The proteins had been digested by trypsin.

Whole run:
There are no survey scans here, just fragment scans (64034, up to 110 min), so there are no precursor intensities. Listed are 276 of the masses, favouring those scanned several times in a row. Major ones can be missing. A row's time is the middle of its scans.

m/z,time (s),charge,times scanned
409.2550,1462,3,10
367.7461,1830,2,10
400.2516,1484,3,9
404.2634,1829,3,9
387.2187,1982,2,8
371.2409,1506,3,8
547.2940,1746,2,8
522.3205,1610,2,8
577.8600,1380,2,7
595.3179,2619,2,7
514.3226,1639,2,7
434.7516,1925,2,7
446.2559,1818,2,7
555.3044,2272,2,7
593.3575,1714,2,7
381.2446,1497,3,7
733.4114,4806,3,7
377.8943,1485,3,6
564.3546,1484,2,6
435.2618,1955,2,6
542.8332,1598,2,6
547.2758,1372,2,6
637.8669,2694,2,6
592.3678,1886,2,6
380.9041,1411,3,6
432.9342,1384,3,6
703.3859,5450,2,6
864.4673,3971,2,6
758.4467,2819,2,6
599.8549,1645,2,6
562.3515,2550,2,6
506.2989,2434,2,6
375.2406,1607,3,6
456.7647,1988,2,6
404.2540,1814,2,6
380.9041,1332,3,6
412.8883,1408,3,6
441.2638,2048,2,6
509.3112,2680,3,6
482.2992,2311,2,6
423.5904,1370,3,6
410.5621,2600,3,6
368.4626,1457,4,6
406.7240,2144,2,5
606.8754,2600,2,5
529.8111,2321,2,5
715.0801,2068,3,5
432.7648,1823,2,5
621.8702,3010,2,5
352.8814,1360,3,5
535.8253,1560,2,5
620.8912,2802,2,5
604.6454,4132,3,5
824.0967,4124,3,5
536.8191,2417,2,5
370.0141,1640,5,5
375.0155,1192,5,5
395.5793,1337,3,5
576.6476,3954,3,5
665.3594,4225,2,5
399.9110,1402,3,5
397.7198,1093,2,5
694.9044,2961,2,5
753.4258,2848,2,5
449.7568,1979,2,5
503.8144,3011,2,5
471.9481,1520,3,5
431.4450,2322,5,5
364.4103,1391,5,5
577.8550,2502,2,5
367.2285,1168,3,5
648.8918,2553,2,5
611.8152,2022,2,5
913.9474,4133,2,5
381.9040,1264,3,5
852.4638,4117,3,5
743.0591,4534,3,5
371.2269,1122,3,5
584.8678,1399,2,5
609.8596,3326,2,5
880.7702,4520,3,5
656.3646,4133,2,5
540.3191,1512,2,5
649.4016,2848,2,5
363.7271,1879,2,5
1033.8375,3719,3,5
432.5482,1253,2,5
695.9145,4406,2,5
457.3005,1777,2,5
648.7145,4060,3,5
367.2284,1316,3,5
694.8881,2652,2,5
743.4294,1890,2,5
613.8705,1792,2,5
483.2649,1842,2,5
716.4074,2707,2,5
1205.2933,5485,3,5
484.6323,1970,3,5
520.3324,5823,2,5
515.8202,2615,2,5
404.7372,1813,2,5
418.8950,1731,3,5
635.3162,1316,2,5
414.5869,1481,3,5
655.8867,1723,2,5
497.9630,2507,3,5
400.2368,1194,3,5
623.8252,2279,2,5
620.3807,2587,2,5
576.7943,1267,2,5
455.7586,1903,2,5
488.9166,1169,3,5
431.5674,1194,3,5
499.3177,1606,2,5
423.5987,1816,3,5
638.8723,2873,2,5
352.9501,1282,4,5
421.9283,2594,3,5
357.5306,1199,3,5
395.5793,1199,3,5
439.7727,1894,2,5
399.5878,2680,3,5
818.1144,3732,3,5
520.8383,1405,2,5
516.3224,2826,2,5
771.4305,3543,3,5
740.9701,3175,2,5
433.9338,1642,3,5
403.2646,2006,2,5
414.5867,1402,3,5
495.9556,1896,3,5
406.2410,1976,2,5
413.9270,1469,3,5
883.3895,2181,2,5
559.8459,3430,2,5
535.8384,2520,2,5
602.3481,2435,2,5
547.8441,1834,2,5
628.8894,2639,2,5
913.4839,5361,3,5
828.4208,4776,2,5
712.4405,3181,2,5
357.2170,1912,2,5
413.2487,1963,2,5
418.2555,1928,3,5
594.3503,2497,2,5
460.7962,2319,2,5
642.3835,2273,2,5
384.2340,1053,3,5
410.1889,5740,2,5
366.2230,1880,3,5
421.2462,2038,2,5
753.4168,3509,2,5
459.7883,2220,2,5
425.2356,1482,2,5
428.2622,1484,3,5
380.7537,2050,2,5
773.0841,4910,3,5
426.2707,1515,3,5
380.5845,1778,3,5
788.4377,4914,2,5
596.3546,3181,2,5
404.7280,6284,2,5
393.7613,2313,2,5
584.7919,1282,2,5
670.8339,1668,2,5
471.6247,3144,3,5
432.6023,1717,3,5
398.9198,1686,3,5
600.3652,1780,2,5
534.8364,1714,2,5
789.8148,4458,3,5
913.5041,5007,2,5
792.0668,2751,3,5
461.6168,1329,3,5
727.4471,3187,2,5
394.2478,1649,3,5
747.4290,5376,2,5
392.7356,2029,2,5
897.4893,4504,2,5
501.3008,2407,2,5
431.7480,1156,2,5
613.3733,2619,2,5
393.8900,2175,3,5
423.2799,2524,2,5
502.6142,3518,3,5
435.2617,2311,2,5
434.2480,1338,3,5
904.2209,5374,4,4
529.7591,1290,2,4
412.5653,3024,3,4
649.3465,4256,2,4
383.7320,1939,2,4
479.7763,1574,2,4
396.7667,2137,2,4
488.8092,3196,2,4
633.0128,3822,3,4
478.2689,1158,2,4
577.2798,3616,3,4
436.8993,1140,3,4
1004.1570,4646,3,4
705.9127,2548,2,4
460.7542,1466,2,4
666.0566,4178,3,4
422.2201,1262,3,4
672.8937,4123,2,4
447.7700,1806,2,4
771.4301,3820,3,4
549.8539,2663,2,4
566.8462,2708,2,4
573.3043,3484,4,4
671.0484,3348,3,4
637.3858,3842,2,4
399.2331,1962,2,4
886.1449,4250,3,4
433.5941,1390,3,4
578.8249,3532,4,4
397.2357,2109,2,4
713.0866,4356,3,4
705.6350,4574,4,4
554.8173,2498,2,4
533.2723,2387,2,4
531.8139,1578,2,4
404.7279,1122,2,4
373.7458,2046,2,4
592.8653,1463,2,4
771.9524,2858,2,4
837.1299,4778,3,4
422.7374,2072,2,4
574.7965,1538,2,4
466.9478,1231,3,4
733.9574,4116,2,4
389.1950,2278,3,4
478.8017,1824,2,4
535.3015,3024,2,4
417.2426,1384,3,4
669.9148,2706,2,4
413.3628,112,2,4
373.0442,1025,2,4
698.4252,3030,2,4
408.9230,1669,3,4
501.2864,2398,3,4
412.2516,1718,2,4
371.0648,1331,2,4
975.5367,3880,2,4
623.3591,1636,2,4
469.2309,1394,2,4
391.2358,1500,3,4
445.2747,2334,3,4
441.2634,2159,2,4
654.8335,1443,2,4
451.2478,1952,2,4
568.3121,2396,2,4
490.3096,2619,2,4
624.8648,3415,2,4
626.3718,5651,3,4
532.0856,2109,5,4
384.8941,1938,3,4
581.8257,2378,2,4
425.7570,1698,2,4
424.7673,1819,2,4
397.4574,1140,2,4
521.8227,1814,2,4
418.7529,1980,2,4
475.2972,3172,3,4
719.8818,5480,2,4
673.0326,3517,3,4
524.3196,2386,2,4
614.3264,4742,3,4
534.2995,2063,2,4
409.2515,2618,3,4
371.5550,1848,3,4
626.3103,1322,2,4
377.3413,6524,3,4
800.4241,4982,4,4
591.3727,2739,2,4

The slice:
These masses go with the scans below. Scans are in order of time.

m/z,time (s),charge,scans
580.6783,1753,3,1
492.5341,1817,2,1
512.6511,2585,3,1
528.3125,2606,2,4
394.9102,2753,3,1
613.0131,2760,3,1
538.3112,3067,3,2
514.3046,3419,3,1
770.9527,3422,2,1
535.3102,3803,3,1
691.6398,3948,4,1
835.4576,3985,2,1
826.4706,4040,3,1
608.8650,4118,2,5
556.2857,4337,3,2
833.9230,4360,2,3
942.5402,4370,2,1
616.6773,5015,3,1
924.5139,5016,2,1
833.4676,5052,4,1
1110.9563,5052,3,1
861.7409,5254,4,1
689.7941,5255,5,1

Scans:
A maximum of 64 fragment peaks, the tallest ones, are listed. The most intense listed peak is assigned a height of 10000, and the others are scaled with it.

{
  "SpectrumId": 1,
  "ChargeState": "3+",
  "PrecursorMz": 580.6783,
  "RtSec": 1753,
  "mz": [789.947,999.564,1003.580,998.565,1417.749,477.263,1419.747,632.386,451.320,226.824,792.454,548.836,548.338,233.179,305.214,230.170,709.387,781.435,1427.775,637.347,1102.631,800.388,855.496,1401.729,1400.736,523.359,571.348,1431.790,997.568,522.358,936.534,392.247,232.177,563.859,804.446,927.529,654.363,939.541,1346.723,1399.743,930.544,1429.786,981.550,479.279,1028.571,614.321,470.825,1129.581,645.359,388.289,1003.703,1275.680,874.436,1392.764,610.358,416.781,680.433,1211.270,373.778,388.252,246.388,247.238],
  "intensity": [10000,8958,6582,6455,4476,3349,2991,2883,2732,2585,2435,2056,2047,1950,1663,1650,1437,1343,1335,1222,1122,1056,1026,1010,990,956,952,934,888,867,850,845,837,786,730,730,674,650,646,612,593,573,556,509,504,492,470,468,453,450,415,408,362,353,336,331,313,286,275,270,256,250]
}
Assigned peaks: 451.32 (y1), 470.83 (y3 2+), 563.86 (y5 2+), 632.39 (y6 2+), 477.26 (b2), 614.32 (b3), 800.39 (b5), 645.36 (b7 2+), 305.21 (tag ion)
Match: (tmtpro)-GDHGEGK(tmtpro)K(tmtpro) (0.90)

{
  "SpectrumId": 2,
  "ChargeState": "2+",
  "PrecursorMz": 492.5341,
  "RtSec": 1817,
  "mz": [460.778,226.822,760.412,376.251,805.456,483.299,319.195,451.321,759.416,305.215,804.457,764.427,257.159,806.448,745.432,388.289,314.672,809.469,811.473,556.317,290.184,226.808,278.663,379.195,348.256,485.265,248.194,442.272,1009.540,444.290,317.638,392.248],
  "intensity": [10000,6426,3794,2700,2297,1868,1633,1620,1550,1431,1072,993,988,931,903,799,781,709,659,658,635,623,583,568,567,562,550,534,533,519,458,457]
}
Assigned peaks: no ion series assigned
Match: unassigned

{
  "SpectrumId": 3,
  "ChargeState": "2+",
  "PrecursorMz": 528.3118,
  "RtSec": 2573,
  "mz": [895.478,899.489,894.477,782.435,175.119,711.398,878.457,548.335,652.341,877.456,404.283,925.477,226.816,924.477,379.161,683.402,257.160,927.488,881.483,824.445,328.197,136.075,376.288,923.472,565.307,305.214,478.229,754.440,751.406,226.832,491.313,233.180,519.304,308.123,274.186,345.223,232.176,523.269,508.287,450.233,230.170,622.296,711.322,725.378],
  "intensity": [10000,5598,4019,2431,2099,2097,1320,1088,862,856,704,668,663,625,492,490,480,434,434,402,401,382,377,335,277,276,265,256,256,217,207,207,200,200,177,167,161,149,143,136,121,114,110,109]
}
Assigned peaks: 175.12 (y1), 274.19 (y2), 345.22 (y3), 508.29 (y4), 565.31 (y5), 652.34 (y6), 404.28 (b1), 491.31 (b2), 548.34 (b3), 711.40 (b4), 782.44 (b5), 257.16 (y2-NH3), 328.20 (y3-NH3), 376.29 (a1), 683.40 (a4), 754.44 (a5), 519.30 (p-H2O 2+), 308.12 (int SGY), 379.16 (int SGYA), 136.08 (imm Y), 305.21 (tag ion)
Match: (tmtpro)-VSGYAVR (0.99)

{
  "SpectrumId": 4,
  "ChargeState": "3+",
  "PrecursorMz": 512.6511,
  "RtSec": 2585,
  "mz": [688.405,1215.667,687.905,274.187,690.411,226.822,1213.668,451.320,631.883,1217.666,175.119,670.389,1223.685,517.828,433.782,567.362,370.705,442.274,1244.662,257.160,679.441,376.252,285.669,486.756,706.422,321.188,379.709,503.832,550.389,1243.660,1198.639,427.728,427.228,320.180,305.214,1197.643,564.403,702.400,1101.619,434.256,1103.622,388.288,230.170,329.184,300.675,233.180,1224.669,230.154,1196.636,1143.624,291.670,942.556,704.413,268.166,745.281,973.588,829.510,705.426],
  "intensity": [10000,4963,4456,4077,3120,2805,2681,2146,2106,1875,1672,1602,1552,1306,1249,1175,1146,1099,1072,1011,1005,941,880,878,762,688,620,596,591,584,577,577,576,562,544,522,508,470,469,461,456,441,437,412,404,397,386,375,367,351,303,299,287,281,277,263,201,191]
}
Assigned peaks: 175.12 (y1), 274.19 (y2), 670.39 (y6), 434.26 (b1), 433.78 (b2 2+), 517.83 (b4 2+), 567.36 (b5 2+), 631.88 (b6 2+), 257.16 (y2-NH3), 268.17 (int PAV), 305.21 (tag ion)
Match: (tmtpro)-EK(tmtpro)PAVEVR (0.99)

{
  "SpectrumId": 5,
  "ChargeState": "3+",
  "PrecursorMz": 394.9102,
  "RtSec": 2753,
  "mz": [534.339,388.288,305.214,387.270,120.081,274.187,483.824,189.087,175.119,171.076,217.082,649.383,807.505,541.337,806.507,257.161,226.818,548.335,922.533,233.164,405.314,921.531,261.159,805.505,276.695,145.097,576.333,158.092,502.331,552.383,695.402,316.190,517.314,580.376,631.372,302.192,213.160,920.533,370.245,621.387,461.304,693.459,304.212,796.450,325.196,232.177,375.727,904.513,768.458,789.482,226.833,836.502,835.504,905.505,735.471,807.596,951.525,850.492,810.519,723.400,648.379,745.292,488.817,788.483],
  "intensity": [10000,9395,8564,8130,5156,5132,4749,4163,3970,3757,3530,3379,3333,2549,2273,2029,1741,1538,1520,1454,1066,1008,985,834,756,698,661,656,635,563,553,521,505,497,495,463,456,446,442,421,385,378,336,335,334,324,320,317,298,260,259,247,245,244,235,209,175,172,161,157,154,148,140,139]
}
Assigned peaks: 175.12 (y1), 274.19 (y2), 387.27 (y3), 375.73 (y6 2+), 695.40 (b4), 796.45 (b5), 158.09 (y1-NH3), 257.16 (y2-NH3), 370.25 (y3-NH3), 768.46 (a5), 305.21 (tag ion)
Match: (tmtpro)-AGYVTIVR (0.95)

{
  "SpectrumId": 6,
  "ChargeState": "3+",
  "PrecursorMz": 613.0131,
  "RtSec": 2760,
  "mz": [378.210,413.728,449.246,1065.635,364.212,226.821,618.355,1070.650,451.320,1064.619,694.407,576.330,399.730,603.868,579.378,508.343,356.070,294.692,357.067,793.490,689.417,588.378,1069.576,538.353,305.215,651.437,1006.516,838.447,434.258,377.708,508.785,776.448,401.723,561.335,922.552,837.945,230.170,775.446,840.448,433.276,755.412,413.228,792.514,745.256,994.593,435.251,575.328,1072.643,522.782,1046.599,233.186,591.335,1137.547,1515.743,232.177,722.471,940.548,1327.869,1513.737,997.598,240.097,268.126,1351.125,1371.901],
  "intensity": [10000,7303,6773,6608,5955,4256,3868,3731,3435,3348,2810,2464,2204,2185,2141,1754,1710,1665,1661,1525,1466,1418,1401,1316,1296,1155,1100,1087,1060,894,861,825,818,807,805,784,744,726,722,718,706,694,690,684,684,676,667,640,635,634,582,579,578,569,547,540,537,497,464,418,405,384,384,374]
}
Assigned peaks: 451.32 (y1), 508.34 (y2), 579.38 (y3), 694.41 (y4), 940.55 (y6), 433.28 (b1), 561.34 (b3), 618.36 (b4), 755.41 (b5), 378.21 (b5 2+), 413.73 (b6 2+), 449.25 (b7 2+), 522.78 (b8 2+), 776.45 (y5-NH3), 305.22 (tag ion)
Match: (tmtpro)-QAGGHAAFVDAGK(tmtpro) (0.99)

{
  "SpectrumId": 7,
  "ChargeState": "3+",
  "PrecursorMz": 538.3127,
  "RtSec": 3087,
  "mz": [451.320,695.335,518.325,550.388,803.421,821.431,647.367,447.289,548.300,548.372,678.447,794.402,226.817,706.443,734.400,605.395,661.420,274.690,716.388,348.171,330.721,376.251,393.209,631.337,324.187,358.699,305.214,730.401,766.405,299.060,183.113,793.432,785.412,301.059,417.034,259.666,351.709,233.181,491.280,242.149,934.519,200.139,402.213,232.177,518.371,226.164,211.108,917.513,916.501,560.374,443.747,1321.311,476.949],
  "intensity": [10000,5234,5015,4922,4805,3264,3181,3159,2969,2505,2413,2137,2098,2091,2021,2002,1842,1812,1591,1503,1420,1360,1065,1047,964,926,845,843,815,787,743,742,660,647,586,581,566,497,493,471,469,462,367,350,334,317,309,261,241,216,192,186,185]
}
Assigned peaks: 451.32 (y1), 226.16 (y1 2+), 548.37 (y2), 274.69 (y2 2+), 605.40 (y3), 706.44 (y4), 491.28 (b2), 548.30 (b3), 695.34 (b4), 794.40 (b5), 631.34 (b4-CH4SO), 730.40 (b5-CH4SO), 766.41 (a5), 305.21 (tag ion)
Match: (tmtpro)-GEGM(ox)VLTGPK(tmtpro) (0.99)
Probably co-isolated: (tmtpro)-AAAESSIQVK(tmtpro), 3+, precursor 537.99. Ions: 447.29 (b2), 518.33 (b3), 550.39 (y2), 647.37 (b4), 678.45 (y3), 734.40 (b5), 821.43 (b6), 934.52 (b7)

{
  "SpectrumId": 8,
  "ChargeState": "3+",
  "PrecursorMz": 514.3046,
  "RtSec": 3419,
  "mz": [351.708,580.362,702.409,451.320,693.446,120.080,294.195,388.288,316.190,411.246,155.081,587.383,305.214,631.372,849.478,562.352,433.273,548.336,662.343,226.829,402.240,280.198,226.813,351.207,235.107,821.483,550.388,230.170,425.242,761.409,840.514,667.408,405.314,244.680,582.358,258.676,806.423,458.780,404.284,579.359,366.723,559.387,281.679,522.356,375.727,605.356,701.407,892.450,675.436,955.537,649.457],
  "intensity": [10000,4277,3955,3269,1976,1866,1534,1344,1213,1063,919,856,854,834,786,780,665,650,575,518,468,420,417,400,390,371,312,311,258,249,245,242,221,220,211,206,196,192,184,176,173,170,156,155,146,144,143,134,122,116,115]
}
Assigned peaks: 451.32 (y1), 550.39 (y2), 649.46 (y3), 433.27 (b1), 662.34 (b3), 761.41 (b4), 892.45 (b5), 305.21 (tag ion)
Match: (tmtpro)-QNDVMVVK(tmtpro) (0.90)

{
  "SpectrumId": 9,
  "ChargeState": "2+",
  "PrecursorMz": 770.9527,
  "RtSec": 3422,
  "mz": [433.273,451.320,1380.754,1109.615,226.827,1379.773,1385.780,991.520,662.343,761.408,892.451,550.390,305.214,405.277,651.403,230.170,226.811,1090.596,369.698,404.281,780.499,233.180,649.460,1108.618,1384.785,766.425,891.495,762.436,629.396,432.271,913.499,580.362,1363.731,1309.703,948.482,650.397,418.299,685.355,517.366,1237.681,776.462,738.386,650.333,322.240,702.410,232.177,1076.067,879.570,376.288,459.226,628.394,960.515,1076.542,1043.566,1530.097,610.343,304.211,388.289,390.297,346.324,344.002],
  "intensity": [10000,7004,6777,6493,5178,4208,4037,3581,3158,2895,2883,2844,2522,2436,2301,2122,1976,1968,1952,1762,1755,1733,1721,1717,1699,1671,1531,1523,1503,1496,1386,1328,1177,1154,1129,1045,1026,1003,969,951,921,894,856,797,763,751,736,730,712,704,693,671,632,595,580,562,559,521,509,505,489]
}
Same neutral mass as scan 8, in a different charge state and at about the same time. The peaks in common include scan 8's b1, b3, b4, b5, y1, y2 and y3.
Assigned peaks: 451.32 (y1), 550.39 (y2), 649.46 (y3), 780.50 (y4), 879.57 (y5), 433.27 (b1), 662.34 (b3), 761.41 (b4), 892.45 (b5), 991.52 (b6), 1090.60 (b7), 405.28 (a1), 762.44 (p-NH3 2+), 305.21 (tag ion)
Match: (tmtpro)-QNDVMVVK(tmtpro) (0.99)

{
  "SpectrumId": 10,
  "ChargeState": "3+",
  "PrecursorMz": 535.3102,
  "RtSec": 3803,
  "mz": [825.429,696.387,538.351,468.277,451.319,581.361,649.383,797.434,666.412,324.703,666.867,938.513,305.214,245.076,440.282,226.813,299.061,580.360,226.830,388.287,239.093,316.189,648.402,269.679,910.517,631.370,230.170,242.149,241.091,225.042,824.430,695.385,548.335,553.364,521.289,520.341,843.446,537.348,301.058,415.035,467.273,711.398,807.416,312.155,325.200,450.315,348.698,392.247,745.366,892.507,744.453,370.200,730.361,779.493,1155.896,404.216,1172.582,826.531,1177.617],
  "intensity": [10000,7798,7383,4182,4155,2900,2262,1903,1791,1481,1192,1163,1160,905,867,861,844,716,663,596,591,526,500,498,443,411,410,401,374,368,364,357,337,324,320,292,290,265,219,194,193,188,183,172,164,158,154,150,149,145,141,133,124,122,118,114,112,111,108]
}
Assigned peaks: 451.32 (y1), 538.35 (y2), 269.68 (y2 2+), 666.41 (y3), 779.49 (y4), 468.28 (b1), 581.36 (b2), 696.39 (b3), 825.43 (b4), 938.51 (b5), 520.34 (y2-H2O), 648.40 (y3-H2O), 649.38 (y3-NH3), 324.70 (y3-H2O 2+), 807.42 (b4-H2O), 440.28 (a1), 553.36 (a2), 797.43 (a4), 910.52 (a5), 242.15 (int LQ), 245.08 (int DE), 305.21 (tag ion)
Match: (tmtpro)-YIDELQSK(tmtpro) (0.99)

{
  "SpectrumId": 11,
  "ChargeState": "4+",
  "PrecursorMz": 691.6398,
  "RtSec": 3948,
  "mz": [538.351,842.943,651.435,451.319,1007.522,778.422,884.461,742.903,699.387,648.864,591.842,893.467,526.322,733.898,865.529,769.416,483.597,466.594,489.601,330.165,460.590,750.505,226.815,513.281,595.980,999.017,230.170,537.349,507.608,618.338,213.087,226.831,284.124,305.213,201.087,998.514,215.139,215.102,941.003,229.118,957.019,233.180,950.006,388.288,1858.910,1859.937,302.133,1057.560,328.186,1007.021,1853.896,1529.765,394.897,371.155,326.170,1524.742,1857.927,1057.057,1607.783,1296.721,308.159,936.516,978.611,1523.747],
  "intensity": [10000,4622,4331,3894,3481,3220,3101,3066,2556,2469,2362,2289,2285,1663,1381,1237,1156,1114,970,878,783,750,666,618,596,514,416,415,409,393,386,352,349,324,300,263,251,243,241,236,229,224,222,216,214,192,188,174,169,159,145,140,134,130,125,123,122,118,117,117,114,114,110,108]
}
Assigned peaks: 451.32 (y1), 538.35 (y2), 651.44 (y3), 750.51 (y4), 865.53 (y5), 978.61 (y6), 526.32 (b4 2+), 591.84 (b5 2+), 1296.72 (b6), 648.86 (b6 2+), 699.39 (b7 2+), 742.90 (b8 2+), 778.42 (b9 2+), 842.94 (b10 2+), 893.47 (b11 2+), 950.01 (b12 2+), 1007.52 (b13 2+), 1057.06 (b14 2+), 733.90 (b8-H2O 2+), 769.42 (b9-H2O 2+), 884.46 (b11-H2O 2+), 941.00 (b12-H2O 2+), 998.51 (b13-H2O 2+), 999.02 (b13-NH3 2+), 201.09 (int AE), 215.10 (int DV), 215.14 (int TI), 229.12 (int ID), 284.12 (int AET-H2O), 302.13 (int AET), 328.19 (int IDV), 330.17 (int TID), 305.21 (tag ion), 1057.56 (b14 2+ isotope)
Match: (tmtpro)-EK(tmtpro)GQMNTSAETIDVLSK(tmtpro) (0.99)

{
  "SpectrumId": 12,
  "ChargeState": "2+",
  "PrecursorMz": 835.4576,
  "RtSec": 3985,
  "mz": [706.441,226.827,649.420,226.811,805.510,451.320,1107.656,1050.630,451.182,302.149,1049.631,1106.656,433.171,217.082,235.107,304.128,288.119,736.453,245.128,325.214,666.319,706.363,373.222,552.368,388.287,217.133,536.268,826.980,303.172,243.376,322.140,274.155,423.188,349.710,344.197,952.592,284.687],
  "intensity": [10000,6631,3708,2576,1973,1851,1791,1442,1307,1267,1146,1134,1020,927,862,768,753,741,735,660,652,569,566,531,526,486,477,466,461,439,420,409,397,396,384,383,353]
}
Assigned peaks: 451.32 (y1), 552.37 (y2), 649.42 (y3), 706.44 (y4), 805.51 (y5), 1049.63 (y7), 1106.66 (y8), 235.11 (b2), 322.14 (b3), 451.18 (b4), 304.13 (b3-H2O), 433.17 (b4-H2O), 423.19 (a4), 217.08 (int SE), 217.13 (int PF-CO), 245.13 (int PF), 288.12 (int ASE), 302.15 (int GPF), 344.20 (int PFV), 1050.63 (y7 isotope)
Match: YASEIGPFVGPTK(tmtpro) (0.99)

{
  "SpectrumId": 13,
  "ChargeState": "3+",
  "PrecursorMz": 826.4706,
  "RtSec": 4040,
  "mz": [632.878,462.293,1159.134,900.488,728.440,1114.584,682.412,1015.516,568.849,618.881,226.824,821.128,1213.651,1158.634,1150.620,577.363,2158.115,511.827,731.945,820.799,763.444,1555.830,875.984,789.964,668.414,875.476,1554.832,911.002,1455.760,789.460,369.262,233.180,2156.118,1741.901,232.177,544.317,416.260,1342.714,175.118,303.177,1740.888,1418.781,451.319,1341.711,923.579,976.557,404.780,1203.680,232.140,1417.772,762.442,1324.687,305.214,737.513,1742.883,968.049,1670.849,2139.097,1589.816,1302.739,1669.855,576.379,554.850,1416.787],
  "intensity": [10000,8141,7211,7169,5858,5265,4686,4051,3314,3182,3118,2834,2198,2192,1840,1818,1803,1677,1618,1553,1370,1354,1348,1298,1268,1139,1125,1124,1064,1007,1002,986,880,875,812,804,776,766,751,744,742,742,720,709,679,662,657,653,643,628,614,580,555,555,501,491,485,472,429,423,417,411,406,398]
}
Assigned peaks: 175.12 (y1), 232.14 (y2), 303.18 (y3), 416.26 (y4), 544.32 (y5), 728.44 (y7), 900.49 (y9), 1015.52 (y10), 1114.58 (y11), 1213.65 (y12), 1341.71 (y13), 1455.76 (y14), 1554.83 (y15), 1669.86 (y16), 1740.89 (y17), 737.51 (b1), 369.26 (b1 2+), 404.78 (b2 2+), 923.58 (b3), 462.29 (b3 2+), 511.83 (b4 2+), 568.85 (b5 2+), 632.88 (b6 2+), 682.41 (b7 2+), 731.95 (b8 2+), 789.46 (b9 2+), 875.48 (b11 2+), 911.00 (b12 2+), 1324.69 (y13-NH3), 820.80 (p-NH3 3+), 305.21 (tag ion), 789.96 (b9 2+ isotope), 821.13 (p-NH3 3+ isotope), 875.98 (b11 2+ isotope), 1342.71 (y13 isotope), 1555.83 (y15 isotope), 1670.85 (y16 isotope), 1741.90 (y17 isotope)
Match: (tmtpro)-K(tmtpro)ADVNQVVDGDALQLAGR (0.99)

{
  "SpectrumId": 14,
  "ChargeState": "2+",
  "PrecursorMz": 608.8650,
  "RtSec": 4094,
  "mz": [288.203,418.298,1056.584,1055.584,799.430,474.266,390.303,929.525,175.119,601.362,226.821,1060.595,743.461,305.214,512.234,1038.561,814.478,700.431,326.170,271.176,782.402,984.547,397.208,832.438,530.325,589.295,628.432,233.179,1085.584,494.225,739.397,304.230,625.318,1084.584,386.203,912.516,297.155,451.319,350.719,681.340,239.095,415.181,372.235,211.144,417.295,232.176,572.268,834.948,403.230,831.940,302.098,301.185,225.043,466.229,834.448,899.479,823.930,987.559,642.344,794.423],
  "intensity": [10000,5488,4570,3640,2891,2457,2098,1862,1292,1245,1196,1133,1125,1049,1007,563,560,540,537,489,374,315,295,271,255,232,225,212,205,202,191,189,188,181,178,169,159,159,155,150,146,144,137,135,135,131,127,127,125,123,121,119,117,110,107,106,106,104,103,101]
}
Assigned peaks: 175.12 (y1), 288.20 (y2), 403.23 (y3), 474.27 (y4), 589.30 (y5), 799.43 (y7), 418.30 (b1), 628.43 (b3), 743.46 (b4), 929.53 (b6), 271.18 (y2-NH3), 386.20 (y3-NH3), 572.27 (y5-NH3), 782.40 (y7-NH3), 390.30 (a1), 211.14 (int PL), 302.10 (int DAD), 326.17 (int PLD), 397.21 (int PLDA), 415.18 (int LDAD), 512.23 (int PLDAD), 625.32 (int PLDADL), 305.21 (tag ion)
Match: (tmtpro)-IPLDADLR (0.99)

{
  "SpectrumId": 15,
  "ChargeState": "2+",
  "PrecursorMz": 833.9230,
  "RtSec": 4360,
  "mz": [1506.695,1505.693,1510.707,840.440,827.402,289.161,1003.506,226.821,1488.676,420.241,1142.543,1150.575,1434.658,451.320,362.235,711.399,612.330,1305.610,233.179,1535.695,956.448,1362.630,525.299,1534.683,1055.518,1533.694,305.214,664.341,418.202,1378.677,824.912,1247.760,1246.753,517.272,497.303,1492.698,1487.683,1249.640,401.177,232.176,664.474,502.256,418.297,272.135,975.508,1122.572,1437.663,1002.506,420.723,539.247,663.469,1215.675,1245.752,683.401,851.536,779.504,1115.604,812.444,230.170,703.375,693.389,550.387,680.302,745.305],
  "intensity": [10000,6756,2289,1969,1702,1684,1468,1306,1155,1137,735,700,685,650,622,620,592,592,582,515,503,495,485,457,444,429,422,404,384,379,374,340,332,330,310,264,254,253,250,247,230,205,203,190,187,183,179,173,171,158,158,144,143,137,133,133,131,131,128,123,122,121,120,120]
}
Assigned peaks: 289.16 (y3), 418.20 (y4), 517.27 (y5), 664.34 (y6), 827.40 (y7), 956.45 (y8), 1055.52 (y9), 1142.54 (y10), 1305.61 (y11), 362.24 (b1), 525.30 (b2), 612.33 (b3), 711.40 (b4), 840.44 (b5), 1003.51 (b6), 1150.58 (b7), 1249.64 (b8), 1378.68 (b9), 272.14 (y3-NH3), 401.18 (y4-NH3), 693.39 (b4-H2O), 497.30 (a2), 683.40 (a4), 812.44 (a5), 975.51 (a6), 1122.57 (a7), 824.91 (p-H2O 2+), 539.25 (int VEYF), 305.21 (tag ion)
Match: (tmtpro)-GYSVEYFVEGGR (0.99)

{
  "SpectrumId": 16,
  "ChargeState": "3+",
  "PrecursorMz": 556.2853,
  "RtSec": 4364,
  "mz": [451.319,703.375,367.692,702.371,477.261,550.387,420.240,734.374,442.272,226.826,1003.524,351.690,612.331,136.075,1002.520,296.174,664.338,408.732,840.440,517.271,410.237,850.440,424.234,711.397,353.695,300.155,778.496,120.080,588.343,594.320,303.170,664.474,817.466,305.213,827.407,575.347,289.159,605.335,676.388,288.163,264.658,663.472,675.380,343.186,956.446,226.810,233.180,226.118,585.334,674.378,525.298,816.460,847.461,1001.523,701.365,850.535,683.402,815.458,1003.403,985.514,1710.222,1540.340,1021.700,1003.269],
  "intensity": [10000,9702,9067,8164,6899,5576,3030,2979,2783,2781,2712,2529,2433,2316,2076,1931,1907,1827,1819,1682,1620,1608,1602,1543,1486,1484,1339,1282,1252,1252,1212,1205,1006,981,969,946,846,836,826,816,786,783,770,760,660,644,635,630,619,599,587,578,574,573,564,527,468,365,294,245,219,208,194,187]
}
The same neutral mass as scan 15, at another charge and at about the same time. Recurring here: scan 15's b3, b4, b5, y3, y5, y6, y7 and y8.
Assigned peaks: 289.16 (y3), 517.27 (y5), 664.34 (y6), 827.41 (y7), 956.45 (y8), 525.30 (b2), 612.33 (b3), 711.40 (b4), 840.44 (b5), 594.32 (b3-H2O), 683.40 (a4), 120.08 (imm F), 136.08 (imm Y), 305.21 (tag ion)
Match: (tmtpro)-GYSVEYFVEGGR (0.99)

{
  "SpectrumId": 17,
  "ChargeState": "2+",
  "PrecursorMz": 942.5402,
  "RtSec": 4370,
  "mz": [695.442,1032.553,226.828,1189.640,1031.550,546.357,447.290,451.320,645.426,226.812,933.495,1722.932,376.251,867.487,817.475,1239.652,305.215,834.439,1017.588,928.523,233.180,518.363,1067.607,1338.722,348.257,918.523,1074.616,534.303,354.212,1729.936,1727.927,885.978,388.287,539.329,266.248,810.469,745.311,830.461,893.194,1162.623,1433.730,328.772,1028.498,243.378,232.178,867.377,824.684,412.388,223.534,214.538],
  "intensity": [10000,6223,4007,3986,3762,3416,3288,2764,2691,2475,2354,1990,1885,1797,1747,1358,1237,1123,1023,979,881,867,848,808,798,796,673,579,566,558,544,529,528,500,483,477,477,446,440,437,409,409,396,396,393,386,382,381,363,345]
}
Assigned peaks: 451.32 (y1), 695.44 (y3), 810.47 (y4), 867.49 (y5), 1067.61 (y7), 534.30 (y7 2+), 1239.65 (y9), 1338.72 (y10), 376.25 (b1), 447.29 (b2), 546.36 (b3), 645.43 (b4), 817.48 (b6), 918.52 (b7), 1017.59 (b8), 1074.62 (b9), 1189.64 (b10), 348.26 (a1), 518.36 (a3), 305.22 (tag ion)
Match: (tmtpro)-AAVVGDTVGDPFK(tmtpro) (0.99)

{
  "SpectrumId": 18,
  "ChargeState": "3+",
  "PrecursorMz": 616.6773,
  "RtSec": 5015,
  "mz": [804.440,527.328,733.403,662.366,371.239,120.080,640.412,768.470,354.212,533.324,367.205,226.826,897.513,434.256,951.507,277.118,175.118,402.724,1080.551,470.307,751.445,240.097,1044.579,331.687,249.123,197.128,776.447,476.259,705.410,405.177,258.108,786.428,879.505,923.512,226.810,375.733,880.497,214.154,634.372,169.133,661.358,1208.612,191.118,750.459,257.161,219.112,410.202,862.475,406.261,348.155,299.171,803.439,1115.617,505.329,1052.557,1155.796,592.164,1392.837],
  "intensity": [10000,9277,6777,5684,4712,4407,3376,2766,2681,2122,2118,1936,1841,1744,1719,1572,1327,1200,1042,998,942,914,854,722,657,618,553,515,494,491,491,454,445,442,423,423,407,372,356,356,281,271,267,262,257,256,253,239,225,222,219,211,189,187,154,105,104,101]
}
Assigned peaks: 175.12 (y1), 371.24 (y3), 470.31 (y4), 527.33 (y5), 640.41 (y6), 768.47 (y7), 897.51 (y8), 1044.58 (y9), 1115.62 (y10), 434.26 (b1), 533.32 (b2), 662.37 (b3), 733.40 (b4), 804.44 (b5), 951.51 (b6), 1080.55 (b7), 1208.61 (b8), 257.16 (y2-NH3), 354.21 (y3-NH3), 751.45 (y7-NH3), 879.51 (y8-H2O), 786.43 (b5-H2O), 406.26 (a1), 505.33 (a2), 634.37 (a3), 705.41 (a4), 776.45 (a5), 923.51 (a6), 1052.56 (a7), 169.13 (int VP-CO), 191.12 (int AF-CO), 197.13 (int VP), 219.11 (int AF), 240.10 (int EQ-H2O), 249.12 (int FE-CO), 258.11 (int EQ), 277.12 (int FE), 299.17 (int QLG), 348.16 (int AFE), 405.18 (int FEQ), 120.08 (imm F)
Match: (tmtpro)-EVEAAFEQLGVPVR (0.99)

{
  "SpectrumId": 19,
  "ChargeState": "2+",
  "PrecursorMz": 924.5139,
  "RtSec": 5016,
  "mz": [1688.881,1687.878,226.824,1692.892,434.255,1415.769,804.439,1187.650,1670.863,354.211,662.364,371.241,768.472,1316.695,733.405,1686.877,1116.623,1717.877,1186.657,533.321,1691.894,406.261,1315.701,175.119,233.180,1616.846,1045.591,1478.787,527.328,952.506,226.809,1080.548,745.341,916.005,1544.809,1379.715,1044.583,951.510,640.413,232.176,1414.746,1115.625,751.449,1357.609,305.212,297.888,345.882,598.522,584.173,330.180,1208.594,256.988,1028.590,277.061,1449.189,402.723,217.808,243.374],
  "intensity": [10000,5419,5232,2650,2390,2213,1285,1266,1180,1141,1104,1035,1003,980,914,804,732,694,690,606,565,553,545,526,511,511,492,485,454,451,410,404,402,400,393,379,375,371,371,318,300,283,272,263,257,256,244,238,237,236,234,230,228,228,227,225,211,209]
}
The same neutral mass as scan 18, at another charge and at about the same time. The peaks in common include that scan's b8, y1, y3, y5, y6, y7, y9 and y10.
Assigned peaks: 175.12 (y1), 371.24 (y3), 527.33 (y5), 640.41 (y6), 768.47 (y7), 1044.58 (y9), 1115.63 (y10), 1186.66 (y11), 1315.70 (y12), 434.26 (b1), 533.32 (b2), 662.36 (b3), 733.41 (b4), 804.44 (b5), 951.51 (b6), 1080.55 (b7), 1208.59 (b8), 354.21 (y3-NH3), 751.45 (y7-NH3), 406.26 (a1), 916.01 (p-NH3 2+), 305.21 (tag ion), 1045.59 (y9 isotope)
Match: (tmtpro)-EVEAAFEQLGVPVR (0.99)

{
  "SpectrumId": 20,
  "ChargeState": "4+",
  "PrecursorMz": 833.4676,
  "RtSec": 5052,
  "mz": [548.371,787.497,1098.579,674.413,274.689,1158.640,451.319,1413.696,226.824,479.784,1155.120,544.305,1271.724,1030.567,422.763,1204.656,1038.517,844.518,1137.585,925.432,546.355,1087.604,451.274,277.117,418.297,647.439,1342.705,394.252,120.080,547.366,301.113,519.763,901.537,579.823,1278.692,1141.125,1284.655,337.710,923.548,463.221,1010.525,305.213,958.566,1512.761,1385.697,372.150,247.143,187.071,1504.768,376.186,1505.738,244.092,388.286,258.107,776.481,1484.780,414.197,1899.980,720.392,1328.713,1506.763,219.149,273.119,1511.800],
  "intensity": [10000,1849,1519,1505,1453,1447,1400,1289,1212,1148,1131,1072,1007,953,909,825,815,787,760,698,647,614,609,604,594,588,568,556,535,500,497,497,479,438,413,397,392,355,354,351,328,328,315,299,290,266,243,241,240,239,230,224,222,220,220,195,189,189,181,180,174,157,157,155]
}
Assigned peaks: 451.32 (y1), 548.37 (y2), 274.69 (y2 2+), 647.44 (y3), 776.48 (y4), 923.55 (y5), 1030.57 (y15 2+), 418.30 (b1), 546.36 (b2), 674.41 (b3), 787.50 (b4), 844.52 (b5), 901.54 (b6), 958.57 (b7), 1087.60 (b8), 1158.64 (b9), 1271.72 (b10), 1098.58 (b18 2+), 1155.12 (b19 2+), 1204.66 (b20 2+), 1342.71 (b22 2+), 187.07 (int GE), 219.15 (int VF-CO), 244.09 (int EN), 247.14 (int VF), 258.11 (int GEA), 277.12 (int FE), 301.11 (int GGGE), 376.19 (int VFE), 120.08 (imm F), 305.21 (tag ion)
Match: (tmtpro)-LQQLGGGEAIPLEGREENIVFEVPK(tmtpro) (0.99)

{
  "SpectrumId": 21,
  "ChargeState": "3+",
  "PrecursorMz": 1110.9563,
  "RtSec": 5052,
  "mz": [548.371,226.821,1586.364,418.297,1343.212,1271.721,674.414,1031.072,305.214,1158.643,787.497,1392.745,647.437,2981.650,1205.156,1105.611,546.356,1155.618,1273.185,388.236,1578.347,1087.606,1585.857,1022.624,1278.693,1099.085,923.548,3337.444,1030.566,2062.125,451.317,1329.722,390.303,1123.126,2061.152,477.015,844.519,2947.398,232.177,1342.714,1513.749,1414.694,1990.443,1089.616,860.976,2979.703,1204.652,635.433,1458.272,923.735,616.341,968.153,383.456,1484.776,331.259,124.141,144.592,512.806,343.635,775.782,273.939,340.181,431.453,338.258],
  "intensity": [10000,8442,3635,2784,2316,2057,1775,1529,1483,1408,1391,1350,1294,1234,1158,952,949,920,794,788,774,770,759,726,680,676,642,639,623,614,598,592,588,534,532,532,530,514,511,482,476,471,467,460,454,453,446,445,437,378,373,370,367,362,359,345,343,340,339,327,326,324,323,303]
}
The same neutral mass as scan 20, in a different charge state and at about the same time. Recurring here: that scan's b10, b20 2+, b22 2+, y1, y2, y3, y5 and y15 2+.
Assigned peaks: 451.32 (y1), 548.37 (y2), 647.44 (y3), 923.55 (y5), 1022.62 (y6), 860.98 (y12 2+), 1030.57 (y15 2+), 418.30 (b1), 546.36 (b2), 674.41 (b3), 787.50 (b4), 844.52 (b5), 1087.61 (b8), 1158.64 (b9), 1271.72 (b10), 1204.65 (b20 2+), 1342.71 (b22 2+), 390.30 (a1), 305.21 (tag ion), 1205.16 (b20 2+ isotope)
Match: (tmtpro)-LQQLGGGEAIPLEGREENIVFEVPK(tmtpro) (0.99)

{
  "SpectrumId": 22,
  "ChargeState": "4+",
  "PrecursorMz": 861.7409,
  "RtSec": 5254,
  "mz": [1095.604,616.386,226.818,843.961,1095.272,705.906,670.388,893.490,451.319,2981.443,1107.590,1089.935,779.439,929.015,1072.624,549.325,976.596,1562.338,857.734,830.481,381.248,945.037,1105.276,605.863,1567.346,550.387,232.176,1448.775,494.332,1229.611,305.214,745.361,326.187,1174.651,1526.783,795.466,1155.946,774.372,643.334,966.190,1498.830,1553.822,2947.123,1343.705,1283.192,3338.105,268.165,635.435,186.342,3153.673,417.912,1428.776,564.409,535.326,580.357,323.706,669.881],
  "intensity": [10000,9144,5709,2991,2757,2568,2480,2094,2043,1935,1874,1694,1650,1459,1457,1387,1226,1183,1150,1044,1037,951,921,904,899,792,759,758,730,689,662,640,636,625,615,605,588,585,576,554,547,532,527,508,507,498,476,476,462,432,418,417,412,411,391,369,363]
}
Assigned peaks: 451.32 (y1), 550.39 (y2), 976.60 (y6), 616.39 (y8 2+), 549.33 (b5 2+), 605.86 (b6 2+), 670.39 (b7 2+), 705.91 (b8 2+), 779.44 (b9 2+), 843.96 (b10 2+), 893.49 (b11 2+), 929.02 (b12 2+), 305.21 (tag ion)
Match: (tmtpro)-SGK(tmtpro)SELEAFEVALENVRPTVEVK(tmtpro) (0.99)

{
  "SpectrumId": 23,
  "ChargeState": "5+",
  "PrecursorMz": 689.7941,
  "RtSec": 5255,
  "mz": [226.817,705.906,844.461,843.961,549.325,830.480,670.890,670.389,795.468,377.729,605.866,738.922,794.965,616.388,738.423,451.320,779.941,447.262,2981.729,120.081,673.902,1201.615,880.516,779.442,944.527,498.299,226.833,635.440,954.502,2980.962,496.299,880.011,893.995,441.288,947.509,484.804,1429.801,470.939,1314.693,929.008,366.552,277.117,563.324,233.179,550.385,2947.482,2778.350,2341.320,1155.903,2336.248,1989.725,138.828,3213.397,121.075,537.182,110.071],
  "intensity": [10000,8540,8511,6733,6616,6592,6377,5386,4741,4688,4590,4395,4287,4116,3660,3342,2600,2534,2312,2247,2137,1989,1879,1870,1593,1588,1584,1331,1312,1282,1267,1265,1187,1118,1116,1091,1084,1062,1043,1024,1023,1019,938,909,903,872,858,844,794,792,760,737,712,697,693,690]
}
Compared with scan 22, this peptide measures about 1.00 Da heavier. Shared peaks include that scan's b7 2+, b8 2+, b9 2+, b10 2+, b12 2+, y1, y2 and y8 2+.
Assigned peaks: 451.32 (y1), 550.39 (y2), 616.39 (y8 2+), 673.90 (y9 2+), 738.42 (y10 2+), 794.97 (y11 2+), 830.48 (y12 2+), 880.01 (y13 2+), 944.53 (y14 2+), 441.29 (b3 2+), 484.80 (b4 2+), 549.33 (b5 2+), 605.87 (b6 2+), 670.39 (b7 2+), 705.91 (b8 2+), 779.44 (b9 2+), 843.96 (b10 2+), 929.01 (b12 2+), 277.12 (int FE), 120.08 (imm F), 670.89 (b7 2+ isotope), 738.92 (y10 2+ isotope), 779.94 (b9 2+ isotope), 795.47 (y11 2+ isotope), 844.46 (b10 2+ isotope), 880.52 (y13 2+ isotope)
Match: (tmtpro)-SGK(tmtpro)SELEAFEVALEN(deam)VRPTVEVK(tmtpro) (0.98)

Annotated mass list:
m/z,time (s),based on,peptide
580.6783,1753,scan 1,(tmtpro)-GDHGEGK(tmtpro)K(tmtpro)
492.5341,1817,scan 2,unlabelled
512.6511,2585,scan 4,(tmtpro)-EK(tmtpro)PAVEVR
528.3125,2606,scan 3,(tmtpro)-VSGYAVR
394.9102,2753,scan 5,(tmtpro)-AGYVTIVR
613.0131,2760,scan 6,(tmtpro)-QAGGHAAFVDAGK(tmtpro)
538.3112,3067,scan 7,(tmtpro)-GEGM(ox)VLTGPK(tmtpro)
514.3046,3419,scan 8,(tmtpro)-QNDVMVVK(tmtpro)
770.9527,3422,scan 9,(tmtpro)-QNDVMVVK(tmtpro)
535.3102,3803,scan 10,(tmtpro)-YIDELQSK(tmtpro)
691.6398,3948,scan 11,(tmtpro)-EK(tmtpro)GQMNTSAETIDVLSK(tmtpro)
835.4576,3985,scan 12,YASEIGPFVGPTK(tmtpro)
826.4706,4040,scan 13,(tmtpro)-K(tmtpro)ADVNQVVDGDALQLAGR
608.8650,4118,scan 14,(tmtpro)-IPLDADLR
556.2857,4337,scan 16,(tmtpro)-GYSVEYFVEGGR
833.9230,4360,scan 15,(tmtpro)-GYSVEYFVEGGR
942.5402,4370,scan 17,(tmtpro)-AAVVGDTVGDPFK(tmtpro)
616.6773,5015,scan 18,(tmtpro)-EVEAAFEQLGVPVR
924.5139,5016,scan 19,(tmtpro)-EVEAAFEQLGVPVR
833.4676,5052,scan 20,(tmtpro)-LQQLGGGEAIPLEGREENIVFEVPK(tmtpro)
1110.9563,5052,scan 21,(tmtpro)-LQQLGGGEAIPLEGREENIVFEVPK(tmtpro)
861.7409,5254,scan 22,(tmtpro)-SGK(tmtpro)SELEAFEVALENVRPTVEVK(tmtpro)
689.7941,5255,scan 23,(tmtpro)-SGK(tmtpro)SELEAFEVALEN(deam)VRPTVEVK(tmtpro)